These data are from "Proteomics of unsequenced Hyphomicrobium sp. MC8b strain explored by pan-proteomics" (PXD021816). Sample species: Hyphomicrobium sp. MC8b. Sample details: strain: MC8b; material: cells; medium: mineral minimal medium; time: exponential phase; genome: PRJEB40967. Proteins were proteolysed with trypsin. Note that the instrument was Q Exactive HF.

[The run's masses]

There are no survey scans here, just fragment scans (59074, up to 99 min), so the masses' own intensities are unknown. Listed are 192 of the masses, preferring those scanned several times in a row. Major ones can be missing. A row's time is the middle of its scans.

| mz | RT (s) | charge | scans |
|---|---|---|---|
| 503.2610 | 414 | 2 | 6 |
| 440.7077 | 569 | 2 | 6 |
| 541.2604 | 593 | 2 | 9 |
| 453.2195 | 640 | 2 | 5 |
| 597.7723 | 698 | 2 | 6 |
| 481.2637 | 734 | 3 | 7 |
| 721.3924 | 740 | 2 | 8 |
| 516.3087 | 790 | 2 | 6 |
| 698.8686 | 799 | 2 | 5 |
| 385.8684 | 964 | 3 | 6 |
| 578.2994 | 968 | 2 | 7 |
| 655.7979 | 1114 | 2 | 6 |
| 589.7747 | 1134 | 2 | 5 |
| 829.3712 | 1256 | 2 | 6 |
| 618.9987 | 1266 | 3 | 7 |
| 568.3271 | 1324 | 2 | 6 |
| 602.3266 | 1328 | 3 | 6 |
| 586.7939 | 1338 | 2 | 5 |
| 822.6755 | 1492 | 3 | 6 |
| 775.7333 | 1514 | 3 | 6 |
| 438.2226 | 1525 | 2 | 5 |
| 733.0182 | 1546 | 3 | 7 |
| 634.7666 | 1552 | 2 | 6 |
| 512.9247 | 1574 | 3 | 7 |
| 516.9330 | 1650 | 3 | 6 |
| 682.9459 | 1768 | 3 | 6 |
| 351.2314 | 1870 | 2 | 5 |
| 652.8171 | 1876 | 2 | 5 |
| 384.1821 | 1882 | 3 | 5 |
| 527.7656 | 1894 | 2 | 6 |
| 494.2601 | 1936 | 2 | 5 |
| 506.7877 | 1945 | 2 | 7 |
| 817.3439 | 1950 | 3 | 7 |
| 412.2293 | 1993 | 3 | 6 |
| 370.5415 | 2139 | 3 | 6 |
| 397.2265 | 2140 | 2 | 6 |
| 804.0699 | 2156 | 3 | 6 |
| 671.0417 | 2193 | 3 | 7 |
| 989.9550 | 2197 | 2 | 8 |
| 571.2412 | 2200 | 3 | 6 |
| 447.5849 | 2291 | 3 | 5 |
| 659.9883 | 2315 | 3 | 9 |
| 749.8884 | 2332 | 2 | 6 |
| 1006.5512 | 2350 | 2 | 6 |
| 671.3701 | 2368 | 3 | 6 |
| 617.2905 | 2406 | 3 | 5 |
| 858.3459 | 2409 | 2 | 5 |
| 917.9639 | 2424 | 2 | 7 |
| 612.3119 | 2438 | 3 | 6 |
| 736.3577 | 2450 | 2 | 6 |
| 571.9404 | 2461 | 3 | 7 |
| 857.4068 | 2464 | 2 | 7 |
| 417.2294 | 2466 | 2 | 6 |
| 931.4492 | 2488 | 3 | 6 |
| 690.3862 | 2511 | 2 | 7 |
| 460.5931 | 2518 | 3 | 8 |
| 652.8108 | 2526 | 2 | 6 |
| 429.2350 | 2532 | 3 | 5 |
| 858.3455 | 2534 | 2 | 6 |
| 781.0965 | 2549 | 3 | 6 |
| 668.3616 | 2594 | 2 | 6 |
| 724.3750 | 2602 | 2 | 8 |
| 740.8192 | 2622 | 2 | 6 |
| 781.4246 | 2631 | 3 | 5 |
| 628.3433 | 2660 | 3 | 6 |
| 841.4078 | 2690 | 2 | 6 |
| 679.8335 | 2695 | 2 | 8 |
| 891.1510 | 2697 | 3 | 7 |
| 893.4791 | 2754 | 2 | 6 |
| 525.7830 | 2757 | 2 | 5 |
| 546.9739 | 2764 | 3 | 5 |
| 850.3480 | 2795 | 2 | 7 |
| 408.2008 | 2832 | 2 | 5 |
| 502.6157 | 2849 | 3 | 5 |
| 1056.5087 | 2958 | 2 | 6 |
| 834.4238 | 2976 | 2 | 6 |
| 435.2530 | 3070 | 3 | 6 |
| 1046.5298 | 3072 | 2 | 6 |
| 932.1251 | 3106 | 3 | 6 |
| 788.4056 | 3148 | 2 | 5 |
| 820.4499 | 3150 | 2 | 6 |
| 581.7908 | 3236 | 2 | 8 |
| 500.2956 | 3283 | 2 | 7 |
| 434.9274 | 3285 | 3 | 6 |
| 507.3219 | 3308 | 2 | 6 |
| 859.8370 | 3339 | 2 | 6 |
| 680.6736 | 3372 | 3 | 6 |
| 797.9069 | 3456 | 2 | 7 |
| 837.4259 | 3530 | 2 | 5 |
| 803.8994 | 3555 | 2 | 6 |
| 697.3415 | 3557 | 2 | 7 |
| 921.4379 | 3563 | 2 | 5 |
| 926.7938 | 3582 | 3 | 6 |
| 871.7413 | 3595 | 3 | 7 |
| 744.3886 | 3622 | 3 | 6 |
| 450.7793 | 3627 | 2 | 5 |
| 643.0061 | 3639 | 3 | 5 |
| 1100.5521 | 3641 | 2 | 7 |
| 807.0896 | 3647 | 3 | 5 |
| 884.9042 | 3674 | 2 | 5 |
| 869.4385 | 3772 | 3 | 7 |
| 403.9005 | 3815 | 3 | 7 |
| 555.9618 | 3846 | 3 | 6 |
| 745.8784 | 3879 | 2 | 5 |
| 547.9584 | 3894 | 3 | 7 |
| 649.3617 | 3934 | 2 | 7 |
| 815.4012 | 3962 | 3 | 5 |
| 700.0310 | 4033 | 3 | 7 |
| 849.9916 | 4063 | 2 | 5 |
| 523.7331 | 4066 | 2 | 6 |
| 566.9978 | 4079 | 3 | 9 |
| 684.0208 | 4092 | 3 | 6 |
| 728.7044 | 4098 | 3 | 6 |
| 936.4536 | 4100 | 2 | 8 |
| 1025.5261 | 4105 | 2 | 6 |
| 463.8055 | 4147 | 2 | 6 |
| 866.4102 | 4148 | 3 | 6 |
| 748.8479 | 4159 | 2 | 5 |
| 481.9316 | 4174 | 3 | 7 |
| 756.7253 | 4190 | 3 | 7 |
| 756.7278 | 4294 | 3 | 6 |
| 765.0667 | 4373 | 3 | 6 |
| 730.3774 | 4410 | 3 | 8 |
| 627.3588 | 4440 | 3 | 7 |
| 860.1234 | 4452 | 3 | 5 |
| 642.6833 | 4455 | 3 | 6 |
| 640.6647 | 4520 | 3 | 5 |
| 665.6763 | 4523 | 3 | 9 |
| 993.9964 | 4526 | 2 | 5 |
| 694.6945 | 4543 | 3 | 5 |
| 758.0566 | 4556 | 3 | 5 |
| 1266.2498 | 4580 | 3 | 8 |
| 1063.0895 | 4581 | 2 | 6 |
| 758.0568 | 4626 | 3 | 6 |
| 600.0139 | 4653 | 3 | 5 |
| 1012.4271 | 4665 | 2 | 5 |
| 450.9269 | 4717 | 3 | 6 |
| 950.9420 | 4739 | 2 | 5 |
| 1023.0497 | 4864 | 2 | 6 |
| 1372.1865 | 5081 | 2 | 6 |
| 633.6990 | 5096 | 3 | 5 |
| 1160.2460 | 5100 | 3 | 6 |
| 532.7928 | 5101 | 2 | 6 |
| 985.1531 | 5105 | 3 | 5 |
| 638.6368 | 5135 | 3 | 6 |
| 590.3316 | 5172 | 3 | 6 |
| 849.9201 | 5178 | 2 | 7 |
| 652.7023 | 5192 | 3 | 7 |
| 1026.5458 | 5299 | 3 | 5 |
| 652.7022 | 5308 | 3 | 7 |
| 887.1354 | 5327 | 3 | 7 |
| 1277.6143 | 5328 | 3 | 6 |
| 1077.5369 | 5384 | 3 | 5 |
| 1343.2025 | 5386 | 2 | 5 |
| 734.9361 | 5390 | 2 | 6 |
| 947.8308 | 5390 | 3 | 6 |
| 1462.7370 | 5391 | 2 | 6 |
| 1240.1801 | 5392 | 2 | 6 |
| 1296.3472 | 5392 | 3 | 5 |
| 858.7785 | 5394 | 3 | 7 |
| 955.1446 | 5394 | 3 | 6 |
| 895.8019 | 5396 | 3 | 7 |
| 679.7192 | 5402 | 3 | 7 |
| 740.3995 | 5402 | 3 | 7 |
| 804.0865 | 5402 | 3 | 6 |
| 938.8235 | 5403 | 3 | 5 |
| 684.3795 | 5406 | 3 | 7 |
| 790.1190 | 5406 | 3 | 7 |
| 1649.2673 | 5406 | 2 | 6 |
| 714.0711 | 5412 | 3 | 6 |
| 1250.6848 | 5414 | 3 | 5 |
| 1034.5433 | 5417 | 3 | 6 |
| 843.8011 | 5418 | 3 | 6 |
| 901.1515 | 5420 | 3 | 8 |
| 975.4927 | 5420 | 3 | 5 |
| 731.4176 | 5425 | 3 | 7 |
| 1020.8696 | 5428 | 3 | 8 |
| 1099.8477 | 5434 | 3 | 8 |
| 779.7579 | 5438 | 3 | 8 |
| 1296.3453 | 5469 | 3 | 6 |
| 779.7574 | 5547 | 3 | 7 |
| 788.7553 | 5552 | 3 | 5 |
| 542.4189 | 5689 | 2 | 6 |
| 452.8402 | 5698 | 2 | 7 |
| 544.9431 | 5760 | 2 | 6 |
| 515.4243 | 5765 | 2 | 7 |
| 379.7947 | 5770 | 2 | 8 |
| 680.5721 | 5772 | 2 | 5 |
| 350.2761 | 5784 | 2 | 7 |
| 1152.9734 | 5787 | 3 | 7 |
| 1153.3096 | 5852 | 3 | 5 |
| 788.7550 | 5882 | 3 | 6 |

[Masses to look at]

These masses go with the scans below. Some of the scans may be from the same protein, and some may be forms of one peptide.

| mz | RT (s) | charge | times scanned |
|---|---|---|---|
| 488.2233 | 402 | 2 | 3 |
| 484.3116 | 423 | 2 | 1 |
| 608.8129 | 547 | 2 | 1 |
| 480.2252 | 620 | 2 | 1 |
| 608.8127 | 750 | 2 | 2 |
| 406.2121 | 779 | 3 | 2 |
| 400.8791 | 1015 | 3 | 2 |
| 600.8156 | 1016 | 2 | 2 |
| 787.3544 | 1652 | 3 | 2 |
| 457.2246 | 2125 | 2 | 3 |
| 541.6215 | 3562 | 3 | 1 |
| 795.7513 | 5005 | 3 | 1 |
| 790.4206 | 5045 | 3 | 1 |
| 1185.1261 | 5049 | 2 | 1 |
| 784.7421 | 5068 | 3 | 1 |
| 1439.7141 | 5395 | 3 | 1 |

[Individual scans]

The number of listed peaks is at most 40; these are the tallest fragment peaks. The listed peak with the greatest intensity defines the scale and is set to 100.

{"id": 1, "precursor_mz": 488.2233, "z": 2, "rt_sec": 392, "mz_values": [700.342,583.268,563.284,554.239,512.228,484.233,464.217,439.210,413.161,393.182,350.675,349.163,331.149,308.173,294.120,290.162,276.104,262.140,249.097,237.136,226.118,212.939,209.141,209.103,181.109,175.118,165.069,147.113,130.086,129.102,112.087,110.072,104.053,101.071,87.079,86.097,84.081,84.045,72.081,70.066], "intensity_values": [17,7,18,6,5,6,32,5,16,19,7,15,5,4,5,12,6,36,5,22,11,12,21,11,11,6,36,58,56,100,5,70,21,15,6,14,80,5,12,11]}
Peak labels: 72.081 is Imm-V; 84.045 is Imm-Q-NH3; 84.081 is Imm-K-NH3; 101.071 is Imm-Q; 104.053 is Imm-M; 110.072 is Imm-H; 129.102 is y1-H2O+; 130.086 is y1-NH3+; 147.113 is y1+; 209.141 is int HV-CO; 237.136 is int HV; 262.140 is y2+; 276.104 is b2+; 308.173 is int HVA; 349.163 is b3-CH4SO+; 350.675 is y6++; 393.182 is y3+; 413.161 is b3+; 439.210 is int HVAM; 464.217 is y4+; 484.233 is a4+; 512.228 is b4+; 563.284 is y5+; 583.268 is b5+; 700.342 is y6+
Top candidate: M(ox)QHVAMDK, confident, 99%

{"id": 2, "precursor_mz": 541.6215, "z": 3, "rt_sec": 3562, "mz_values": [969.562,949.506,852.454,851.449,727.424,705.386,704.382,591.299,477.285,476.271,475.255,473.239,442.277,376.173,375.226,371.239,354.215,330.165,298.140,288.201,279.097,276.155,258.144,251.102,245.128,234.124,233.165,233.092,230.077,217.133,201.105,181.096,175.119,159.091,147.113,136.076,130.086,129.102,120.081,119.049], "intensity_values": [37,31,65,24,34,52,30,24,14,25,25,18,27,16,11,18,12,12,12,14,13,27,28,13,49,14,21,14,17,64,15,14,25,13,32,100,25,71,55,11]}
Peak labels: 120.081 is Imm-F; 136.076 is Imm-Y; 159.091 is Imm-W; 175.119 is y1+; 251.102 is a2+; 279.097 is b2+; 354.215 is y3-NH3+; 371.239 is y3+; 442.277 is y4+; 727.424 is y6+; 969.562 is y9+
Top candidate: YDNFIGGKWVAPVR selected as M+1, probable, 90%

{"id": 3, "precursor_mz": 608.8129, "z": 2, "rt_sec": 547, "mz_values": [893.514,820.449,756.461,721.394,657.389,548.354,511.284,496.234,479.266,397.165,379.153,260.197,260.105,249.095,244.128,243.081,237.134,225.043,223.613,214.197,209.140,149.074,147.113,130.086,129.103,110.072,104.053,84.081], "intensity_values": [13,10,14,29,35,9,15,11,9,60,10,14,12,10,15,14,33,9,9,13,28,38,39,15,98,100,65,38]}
Peak labels: 84.081 is Imm-K-NH3; 104.053 is Imm-M; 110.072 is Imm-H; 129.103 is y1-H2O+; 130.086 is y1-NH3+; 147.113 is y1+; 209.140 is int HV-CO; 237.134 is int HV; 243.081 is b2-NH3+; 244.128 is int DK; 260.105 is b2+; 260.197 is y2+; 379.153 is b3-H2O+; 397.165 is b3+; 479.266 is y8++; 496.234 is b4+; 657.389 is y6-CH4SO+; 721.394 is y6+; 756.461 is y7-CH4SO+; 820.449 is y7+; 893.514 is y8-CH4SO+
Top candidate: MQHVAM(ox)DKLK, confident, 99%

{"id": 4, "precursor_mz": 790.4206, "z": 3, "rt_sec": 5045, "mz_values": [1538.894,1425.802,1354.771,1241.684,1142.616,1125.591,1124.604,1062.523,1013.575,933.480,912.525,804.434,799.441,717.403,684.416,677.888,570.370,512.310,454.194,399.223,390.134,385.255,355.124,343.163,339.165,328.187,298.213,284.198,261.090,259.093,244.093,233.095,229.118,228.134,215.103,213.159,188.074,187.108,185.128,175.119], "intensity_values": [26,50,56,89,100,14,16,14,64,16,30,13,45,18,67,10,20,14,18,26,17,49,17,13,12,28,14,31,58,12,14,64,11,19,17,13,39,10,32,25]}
Peak labels: 175.119 is y1+; 185.128 is int LA; 187.108 is int DV-CO; 213.159 is int VL; 215.103 is int DV; 228.134 is int NL; 229.118 is int LD; 233.095 is a2+; 244.093 is int EN; 259.093 is int EE; 261.090 is b2+; 284.198 is int VLA; 298.213 is int LAL; 328.187 is int LDV; 343.163 is int NLD; 385.255 is y3+; 390.134 is b3+; 399.223 is int DVLA; 570.370 is y5+; 677.888 is y12++; 684.416 is y6+; 799.441 is y7+; 912.525 is y8+; 1013.575 is y9+; 1124.604 is y10-H2O+; 1125.591 is y10-NH3+; 1142.616 is y10+; 1241.684 is y11+; 1354.771 is y12+; 1425.802 is y13+; 1538.894 is y14+
Top candidate: MEENLDVLALVETIDNGKPIR, confident, 99%

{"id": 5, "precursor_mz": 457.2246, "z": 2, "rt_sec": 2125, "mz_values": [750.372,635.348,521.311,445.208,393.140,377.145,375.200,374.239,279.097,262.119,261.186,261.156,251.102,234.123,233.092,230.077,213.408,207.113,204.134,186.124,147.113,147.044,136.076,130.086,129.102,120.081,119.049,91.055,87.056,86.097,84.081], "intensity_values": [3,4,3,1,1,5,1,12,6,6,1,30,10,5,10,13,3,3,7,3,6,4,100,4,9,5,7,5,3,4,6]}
Peak labels: 84.081 is Imm-K-NH3; 86.097 is Imm-L/I; 87.056 is Imm-N; 120.081 is Imm-F; 129.102 is y1-H2O+; 130.086 is y1-NH3+; 136.076 is Imm-Y; 147.113 is y1+; 186.124 is y2-H2O+; 204.134 is y2+; 230.077 is int DN; 234.123 is int NF-CO; 251.102 is a2+; 261.156 is y3+; 262.119 is int NF; 279.097 is b2+; 374.239 is y4+; 375.200 is int NFI; 377.145 is int DNF; 393.140 is b3+; 521.311 is y5+; 635.348 is y6+; 750.372 is y7+
Top candidate: YDNFIGGK, confident, 99%

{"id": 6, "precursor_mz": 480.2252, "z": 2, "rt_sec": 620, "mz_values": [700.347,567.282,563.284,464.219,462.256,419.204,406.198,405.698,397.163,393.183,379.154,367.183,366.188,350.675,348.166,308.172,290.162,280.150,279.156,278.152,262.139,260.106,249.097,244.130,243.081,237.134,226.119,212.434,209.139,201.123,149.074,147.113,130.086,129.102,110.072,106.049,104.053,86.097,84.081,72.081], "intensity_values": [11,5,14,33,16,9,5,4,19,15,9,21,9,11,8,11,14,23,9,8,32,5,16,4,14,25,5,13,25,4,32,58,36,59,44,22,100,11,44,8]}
Compared with scan 1, this peptide measures about 16.00 Da lighter. Shared peaks include that scan's y1+, y2+, y3+, y4+, y5+, y6+ and y6++. Moved by the same mass: scan 1's b2+ to 260.106, b3+ to 397.163, b5+ to 567.282.
Peak labels: 72.081 is Imm-V; 84.081 is Imm-K-NH3; 104.053 is Imm-M; 110.072 is Imm-H; 129.102 is y1-H2O+; 130.086 is y1-NH3+; 147.113 is y1+; 209.139 is int HV-CO; 237.134 is int HV; 243.081 is b2-NH3+; 244.130 is y2-H2O+; 260.106 is b2+; 262.139 is y2+; 308.172 is int HVA; 350.675 is y6++; 379.154 is b3-H2O+; 393.183 is y3+; 397.163 is b3+; 405.698 is y7-H2O++; 406.198 is y7-NH3++; 464.219 is y4+; 563.284 is y5+; 567.282 is b5+; 700.347 is y6+
Top candidate: MQHVAMDK, confident, 99%

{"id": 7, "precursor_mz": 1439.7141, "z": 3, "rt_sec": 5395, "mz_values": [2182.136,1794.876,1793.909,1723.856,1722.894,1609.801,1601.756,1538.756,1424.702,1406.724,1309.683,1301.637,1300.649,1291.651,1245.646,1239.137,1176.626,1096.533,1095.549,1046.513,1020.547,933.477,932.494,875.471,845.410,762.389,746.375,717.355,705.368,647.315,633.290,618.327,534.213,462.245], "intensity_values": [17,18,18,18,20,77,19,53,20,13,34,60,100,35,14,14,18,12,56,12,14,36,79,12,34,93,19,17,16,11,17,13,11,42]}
Peak labels: 462.245 is y3+; 618.327 is y5+; 633.290 is b5+; 705.368 is y6+; 746.375 is b6+; 762.389 is y7+; 875.471 is y8+; 932.494 is y9+; 1095.549 is y10+; 1309.683 is y12+; 1406.724 is y13-H2O+; 1424.702 is y13+; 1538.756 is y14+; 1609.801 is y15+; 1722.894 is y16+; 1793.909 is y17+
Top candidate: VFQEEIFGPVLAVTTFEDDAEALAIANDTLYGLGSGVWTR selected as M+2, probable, 90%

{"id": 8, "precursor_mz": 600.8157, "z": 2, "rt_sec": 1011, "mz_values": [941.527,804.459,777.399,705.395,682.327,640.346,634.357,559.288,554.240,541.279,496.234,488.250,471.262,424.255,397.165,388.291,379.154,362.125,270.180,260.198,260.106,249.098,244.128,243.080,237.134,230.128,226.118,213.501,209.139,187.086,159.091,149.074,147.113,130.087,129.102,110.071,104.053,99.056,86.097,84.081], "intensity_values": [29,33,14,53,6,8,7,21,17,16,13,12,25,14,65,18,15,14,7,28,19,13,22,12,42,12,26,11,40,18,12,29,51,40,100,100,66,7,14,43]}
Against scan 3, the neutral mass is about 15.99 Da lighter. Recurring here: scan 3's b2+, b3+, b4+, y1+ and y2+. Shifted by that mass, divided by the ion's charge: scan 3's y6+ to 705.395, y7+ to 804.459, y8++ to 471.262.
Peak labels: 84.081 is Imm-K-NH3; 86.097 is Imm-L/I; 104.053 is Imm-M; 110.071 is Imm-H; 129.102 is y1-H2O+; 130.087 is y1-NH3+; 147.113 is y1+; 209.139 is int HV-CO; 237.134 is int HV; 243.080 is b2-NH3+; 244.128 is int DK; 260.106 is b2+; 260.198 is y2+; 379.154 is b3-H2O+; 388.291 is y3+; 397.165 is b3+; 471.262 is y8++; 488.250 is int MDKL; 496.234 is b4+; 634.357 is y5+; 705.395 is y6+; 804.459 is y7+; 941.527 is y8+
Top candidate: MQHVAMDKLK, confident, 99%

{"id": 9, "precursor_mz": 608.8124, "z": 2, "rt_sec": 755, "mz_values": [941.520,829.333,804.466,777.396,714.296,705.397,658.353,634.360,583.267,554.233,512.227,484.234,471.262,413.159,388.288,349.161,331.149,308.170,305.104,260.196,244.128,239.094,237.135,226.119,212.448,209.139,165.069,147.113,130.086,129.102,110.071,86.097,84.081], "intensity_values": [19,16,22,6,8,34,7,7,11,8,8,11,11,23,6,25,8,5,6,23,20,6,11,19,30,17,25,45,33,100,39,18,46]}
Against scan 8, this peptide measures about 15.99 Da heavier. Recurring here: that scan's y1+, y2+, y3+, y5+, y6+, y7+, y8+ and y8++. Moved by the same mass: that scan's b3+ to 413.159, b4+ to 512.227.
Peak labels: 84.081 is Imm-K-NH3; 86.097 is Imm-L/I; 110.071 is Imm-H; 129.102 is y1-H2O+; 130.086 is y1-NH3+; 147.113 is y1+; 209.139 is int HV-CO; 237.135 is int HV; 244.128 is int DK; 260.196 is y2+; 308.170 is int HVA; 349.161 is b3-CH4SO+; 388.288 is y3+; 413.159 is b3+; 471.262 is y8++; 484.234 is a4+; 512.227 is b4+; 583.267 is b5+; 634.360 is y5+; 705.397 is y6+; 714.296 is b6+; 804.466 is y7+; 829.333 is b7+; 941.520 is y8+
Top candidate: M(ox)QHVAMDKLK, confident, 99%

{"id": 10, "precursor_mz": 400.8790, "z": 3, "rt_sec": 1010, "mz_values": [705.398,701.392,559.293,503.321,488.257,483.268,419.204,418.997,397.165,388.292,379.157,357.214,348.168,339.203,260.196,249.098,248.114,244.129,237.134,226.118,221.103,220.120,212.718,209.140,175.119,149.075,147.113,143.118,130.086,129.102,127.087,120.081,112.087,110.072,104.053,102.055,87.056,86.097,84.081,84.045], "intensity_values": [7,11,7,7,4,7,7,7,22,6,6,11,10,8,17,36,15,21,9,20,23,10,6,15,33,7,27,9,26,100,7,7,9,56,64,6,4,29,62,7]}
Same neutral mass as scan 8, at another charge and at about the same time. Shared peaks include scan 8's b3+, y1+, y2+, y3+ and y6+.
Peak labels: 84.045 is Imm-Q-NH3; 84.081 is Imm-K-NH3; 86.097 is Imm-L/I; 104.053 is Imm-M; 110.072 is Imm-H; 129.102 is y1-H2O+; 130.086 is y1-NH3+; 147.113 is y1+; 260.196 is y2+; 357.214 is int DKL; 379.157 is b3-H2O+; 388.292 is y3+; 397.165 is b3+; 488.257 is int MDKL; 503.321 is y4+; 705.398 is y6+
Top candidate: MQHVAMDKLK, confident, 99%

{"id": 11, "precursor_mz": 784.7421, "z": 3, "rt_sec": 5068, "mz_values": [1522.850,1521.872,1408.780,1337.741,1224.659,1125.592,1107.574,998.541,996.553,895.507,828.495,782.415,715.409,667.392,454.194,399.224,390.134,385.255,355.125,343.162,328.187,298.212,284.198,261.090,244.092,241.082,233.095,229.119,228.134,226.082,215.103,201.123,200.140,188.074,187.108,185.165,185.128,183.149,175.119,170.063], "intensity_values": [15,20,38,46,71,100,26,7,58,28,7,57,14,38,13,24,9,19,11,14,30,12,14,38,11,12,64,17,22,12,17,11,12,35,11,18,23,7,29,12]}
Compared with scan 4, this peptide measures about 17.04 Da lighter. The peaks in common include that scan's b2+, b3+, y1+ and y3+. Shifted by that mass: scan 4's y6+ to 667.392, y7+ to 782.415, y8+ to 895.507, y9+ to 996.553, y10+ to 1125.592.
Peak labels: 175.119 is y1+; 185.128 is int LA; 187.108 is int DV-CO; 200.140 is int NL-CO; 201.123 is int LD-CO; 215.103 is int DV; 226.082 is int EN-H2O; 228.134 is int NL; 229.119 is int LD; 233.095 is a2+; 244.092 is int EN; 261.090 is b2+; 284.198 is int VLA; 298.212 is int LAL; 328.187 is int LDV; 343.162 is int NLD; 385.255 is y3+; 390.134 is b3+; 399.224 is int DVLA; 667.392 is y6+; 782.415 is y7+; 895.507 is y8+; 996.553 is y9+; 1107.574 is y10-H2O+; 1125.592 is y10+; 1224.659 is y11+; 1337.741 is y12+; 1408.780 is y13+; 1521.872 is y14+
Top candidate: MEENLDVLALVETIDN(-nh3)GKPIR, likely, 75%

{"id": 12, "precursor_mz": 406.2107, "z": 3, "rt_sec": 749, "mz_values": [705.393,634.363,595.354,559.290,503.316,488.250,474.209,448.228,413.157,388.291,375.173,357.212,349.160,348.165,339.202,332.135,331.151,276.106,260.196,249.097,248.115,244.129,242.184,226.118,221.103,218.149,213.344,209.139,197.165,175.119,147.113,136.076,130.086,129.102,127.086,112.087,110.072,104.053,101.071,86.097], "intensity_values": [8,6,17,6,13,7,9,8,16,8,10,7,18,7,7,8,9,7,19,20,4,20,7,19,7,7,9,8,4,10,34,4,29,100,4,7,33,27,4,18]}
The same neutral mass as scan 9, in a different charge state and at about the same time. Shared peaks include scan 9's b3+, y1+, y2+, y3+, y5+ and y6+.
Peak labels: 86.097 is Imm-L/I; 101.071 is Imm-Q; 104.053 is Imm-M; 110.072 is Imm-H; 129.102 is y1-H2O+; 130.086 is y1-NH3+; 147.113 is y1+; 242.184 is y2-H2O+; 260.196 is y2+; 276.106 is b2+; 349.160 is b3-CH4SO+; 357.212 is int DKL; 388.291 is y3+; 413.157 is b3+; 448.228 is b4-CH4SO+; 488.250 is int MDKL; 503.316 is y4+; 634.363 is y5+; 705.393 is y6+
Top candidate: M(ox)QHVAMDKLK, confident, 99%

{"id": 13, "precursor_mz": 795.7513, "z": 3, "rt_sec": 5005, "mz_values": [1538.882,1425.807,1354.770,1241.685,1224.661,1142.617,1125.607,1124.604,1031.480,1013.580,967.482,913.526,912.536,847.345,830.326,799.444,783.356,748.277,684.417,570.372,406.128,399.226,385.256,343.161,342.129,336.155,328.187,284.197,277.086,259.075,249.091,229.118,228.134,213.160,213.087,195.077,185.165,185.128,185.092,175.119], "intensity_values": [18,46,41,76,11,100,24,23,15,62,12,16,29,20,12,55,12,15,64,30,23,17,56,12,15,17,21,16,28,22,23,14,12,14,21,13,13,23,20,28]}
Against scan 4, the neutral mass is about 15.99 Da heavier. Recurring here: that scan's y6+, y7+, y9+, y10+, y11+, y12+, y13+ and y14+. Shifted by that mass: that scan's b2+ to 277.086, b3+ to 406.128.
Peak labels: 175.119 is y1+; 185.128 is int LA; 185.165 is int VL-CO; 213.087 is b2-CH4SO+; 213.160 is int VL; 228.134 is int NL; 229.118 is int LD; 249.091 is a2+; 259.075 is b2-H2O+; 277.086 is b2+; 284.197 is int VLA; 328.187 is int LDV; 342.129 is b3-CH4SO+; 343.161 is int NLD; 385.256 is y3+; 399.226 is int DVLA; 406.128 is b3+; 570.372 is y5+; 684.417 is y6+; 748.277 is b6+; 783.356 is b7-CH4SO+; 799.444 is y7+; 830.326 is b7-NH3+; 847.345 is b7+; 1013.580 is y9+; 1031.480 is b9+; 1124.604 is y10-H2O+; 1125.607 is y10-H2O+ isotope; 1142.617 is y10+; 1224.661 is y11-NH3+; 1241.685 is y11+; 1354.770 is y12+; 1425.807 is y13+; 1538.882 is y14+
Top candidate: M(ox)EENLDVLALVETIDNGKPIR, confident, 99%

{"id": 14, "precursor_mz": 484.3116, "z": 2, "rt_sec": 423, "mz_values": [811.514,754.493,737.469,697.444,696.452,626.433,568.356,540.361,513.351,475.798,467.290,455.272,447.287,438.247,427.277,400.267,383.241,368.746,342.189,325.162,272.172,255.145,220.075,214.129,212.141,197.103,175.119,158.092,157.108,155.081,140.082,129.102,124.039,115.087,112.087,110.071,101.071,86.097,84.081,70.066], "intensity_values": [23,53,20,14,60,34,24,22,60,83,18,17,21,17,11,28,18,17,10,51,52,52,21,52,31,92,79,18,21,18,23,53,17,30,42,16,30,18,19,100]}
Peak labels: 70.066 is Imm-P; 84.081 is Imm-K-NH3; 86.097 is Imm-L/I; 101.071 is Imm-Q; 112.087 is Imm-R-NH3; 157.108 is y1-H2O+; 158.092 is y1-NH3+; 175.119 is y1+; 197.103 is b2-NH3+; 214.129 is b2+; 255.145 is y2-NH3+; 272.172 is y2+; 325.162 is b3-NH3+; 342.189 is b3+; 383.241 is y3-NH3+; 400.267 is y3+; 427.277 is a4+; 438.247 is b4-NH3+; 447.287 is y7-NH3++; 455.272 is b4+; 475.798 is precursor-NH3++; 513.351 is y4+; 540.361 is a5+; 568.356 is b5+; 626.433 is y5+; 696.452 is b6+; 737.469 is y6-NH3+; 754.493 is y6+
Top candidate: GRQIIKPR, confident, 99%

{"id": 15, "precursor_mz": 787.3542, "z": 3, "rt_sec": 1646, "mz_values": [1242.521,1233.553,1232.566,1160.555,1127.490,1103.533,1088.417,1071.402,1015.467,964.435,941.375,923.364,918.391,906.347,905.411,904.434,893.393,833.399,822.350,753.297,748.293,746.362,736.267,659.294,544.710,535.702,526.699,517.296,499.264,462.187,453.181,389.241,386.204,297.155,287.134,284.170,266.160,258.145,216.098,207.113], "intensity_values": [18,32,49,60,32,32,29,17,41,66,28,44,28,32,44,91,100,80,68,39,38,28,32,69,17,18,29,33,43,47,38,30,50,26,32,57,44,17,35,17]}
Peak labels: 258.145 is y2-H2O+; 287.134 is int QAS; 389.241 is y3+; 517.296 is y4+; 736.267 is b7-NH3+; 746.362 is y6+; 753.297 is b7+; 833.399 is y7+; 904.434 is y8+; 1015.467 is y9-NH3+; 1103.533 is y10+; 1160.555 is y11+
Top candidate: QGHPM(ox)DATTMIGAQASNDQLEK selected as M+1, possible, 50%; Q(deam)GHPM(ox)DATTMIGAQASNDQLEK, unlikely, 25%; QGH(ox)PMDATTMIGAQASNDQLEK selected as M+1, unlikely, 5%; QGHP(ox)MDATTMIGAQASNDQLEK selected as M+1, unlikely, 5%

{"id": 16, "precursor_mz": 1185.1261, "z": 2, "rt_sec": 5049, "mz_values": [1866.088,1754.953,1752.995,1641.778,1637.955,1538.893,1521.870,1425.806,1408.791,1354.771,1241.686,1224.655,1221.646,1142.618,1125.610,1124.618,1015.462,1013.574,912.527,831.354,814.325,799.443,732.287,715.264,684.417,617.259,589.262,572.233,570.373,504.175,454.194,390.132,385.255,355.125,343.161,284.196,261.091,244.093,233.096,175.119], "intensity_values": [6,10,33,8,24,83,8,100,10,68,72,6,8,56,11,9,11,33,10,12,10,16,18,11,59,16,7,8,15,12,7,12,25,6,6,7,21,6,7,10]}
The same neutral mass as scan 4, in a different charge state and at about the same time. Recurring here: that scan's y7+, y8+, y9+, y10+, y11+, y12+, y13+ and y14+.
Peak labels: 175.119 is y1+; 233.096 is a2+; 244.093 is int EN; 261.091 is b2+; 284.196 is int VLA; 343.161 is int NLD; 385.255 is y3+; 390.132 is b3+; 504.175 is b4+; 570.373 is y5+; 589.262 is a5+; 617.259 is b5+; 684.417 is y6+; 715.264 is b6-NH3+; 732.287 is b6+; 799.443 is y7+; 814.325 is b7-NH3+; 831.354 is b7+; 912.527 is y8+; 1013.574 is y9+; 1142.618 is y10+; 1224.655 is y11-NH3+; 1241.686 is y11+; 1354.771 is y12+; 1408.791 is y13-NH3+; 1425.806 is y13+; 1521.870 is y14-NH3+; 1538.893 is y14+; 1637.955 is y15+; 1752.995 is y16+
Top candidate: MEENLDVLALVETIDNGKPIR, confident, 99%

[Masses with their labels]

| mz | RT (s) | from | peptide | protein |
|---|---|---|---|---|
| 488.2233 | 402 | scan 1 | M(ox)QHVAMDK | Aldehyde dehydrogenase (A0A1I7MV16) |
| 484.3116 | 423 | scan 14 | GRQIIKPR | Aldehyde dehydrogenase (A0A1I7MV16) |
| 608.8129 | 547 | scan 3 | MQHVAM(ox)DKLK | Aldehyde dehydrogenase (A0A1I7MV16) |
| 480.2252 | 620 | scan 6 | MQHVAMDK | Aldehyde dehydrogenase (A0A1I7MV16) |
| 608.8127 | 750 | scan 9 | M(ox)QHVAMDKLK | Aldehyde dehydrogenase (A0A1I7MV16) |
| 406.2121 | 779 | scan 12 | M(ox)QHVAMDKLK | Aldehyde dehydrogenase (A0A1I7MV16) |
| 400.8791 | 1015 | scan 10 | MQHVAMDKLK | Aldehyde dehydrogenase (A0A1I7MV16) |
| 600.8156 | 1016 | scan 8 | MQHVAMDKLK | Aldehyde dehydrogenase (A0A1I7MV16) |
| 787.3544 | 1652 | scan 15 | QGHPM(ox)DATTMIGAQASNDQLEK selected as M+1 (modification uncertain) | a variant or close relative of Aldehyde dehydrogenase (A0A1I7MV16) |
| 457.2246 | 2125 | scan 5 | YDNFIGGK | Aldehyde dehydrogenase (A0A1I7MV16) |
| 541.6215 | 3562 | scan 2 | YDNFIGGKWVAPVR selected as M+1 | Aldehyde dehydrogenase (A0A1I7MV16) |
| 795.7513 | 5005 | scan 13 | M(ox)EENLDVLALVETIDNGKPIR | a variant or close relative of Aldehyde dehydrogenase (A0A1I7MV16) |
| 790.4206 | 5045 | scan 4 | MEENLDVLALVETIDNGKPIR | a variant or close relative of Aldehyde dehydrogenase (A0A1I7MV16) |
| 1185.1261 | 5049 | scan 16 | MEENLDVLALVETIDNGKPIR | a variant or close relative of Aldehyde dehydrogenase (A0A1I7MV16) |
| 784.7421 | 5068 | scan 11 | MEENLDVLALVETIDN(-nh3)GKPIR (uncertain) | a variant or close relative of Aldehyde dehydrogenase (A0A1I7MV16), if the peptide is right |
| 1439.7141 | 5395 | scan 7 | VFQEEIFGPVLAVTTFEDDAEALAIANDTLYGLGSGVWTR selected as M+2 | a variant or close relative of Aldehyde dehydrogenase (A0A1I7MV16) |

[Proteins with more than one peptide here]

- Scans 1, 2, 3, 4, 5, 6, 7, 8, 9, 10, 12, 13, 14, 15 and 16: 8 peptides of Aldehyde dehydrogenase (SAMN04488557_0394, A0A1I7MV16, Hyphomicrobium facile) or of its close relatives. Scan 11 may belong here too.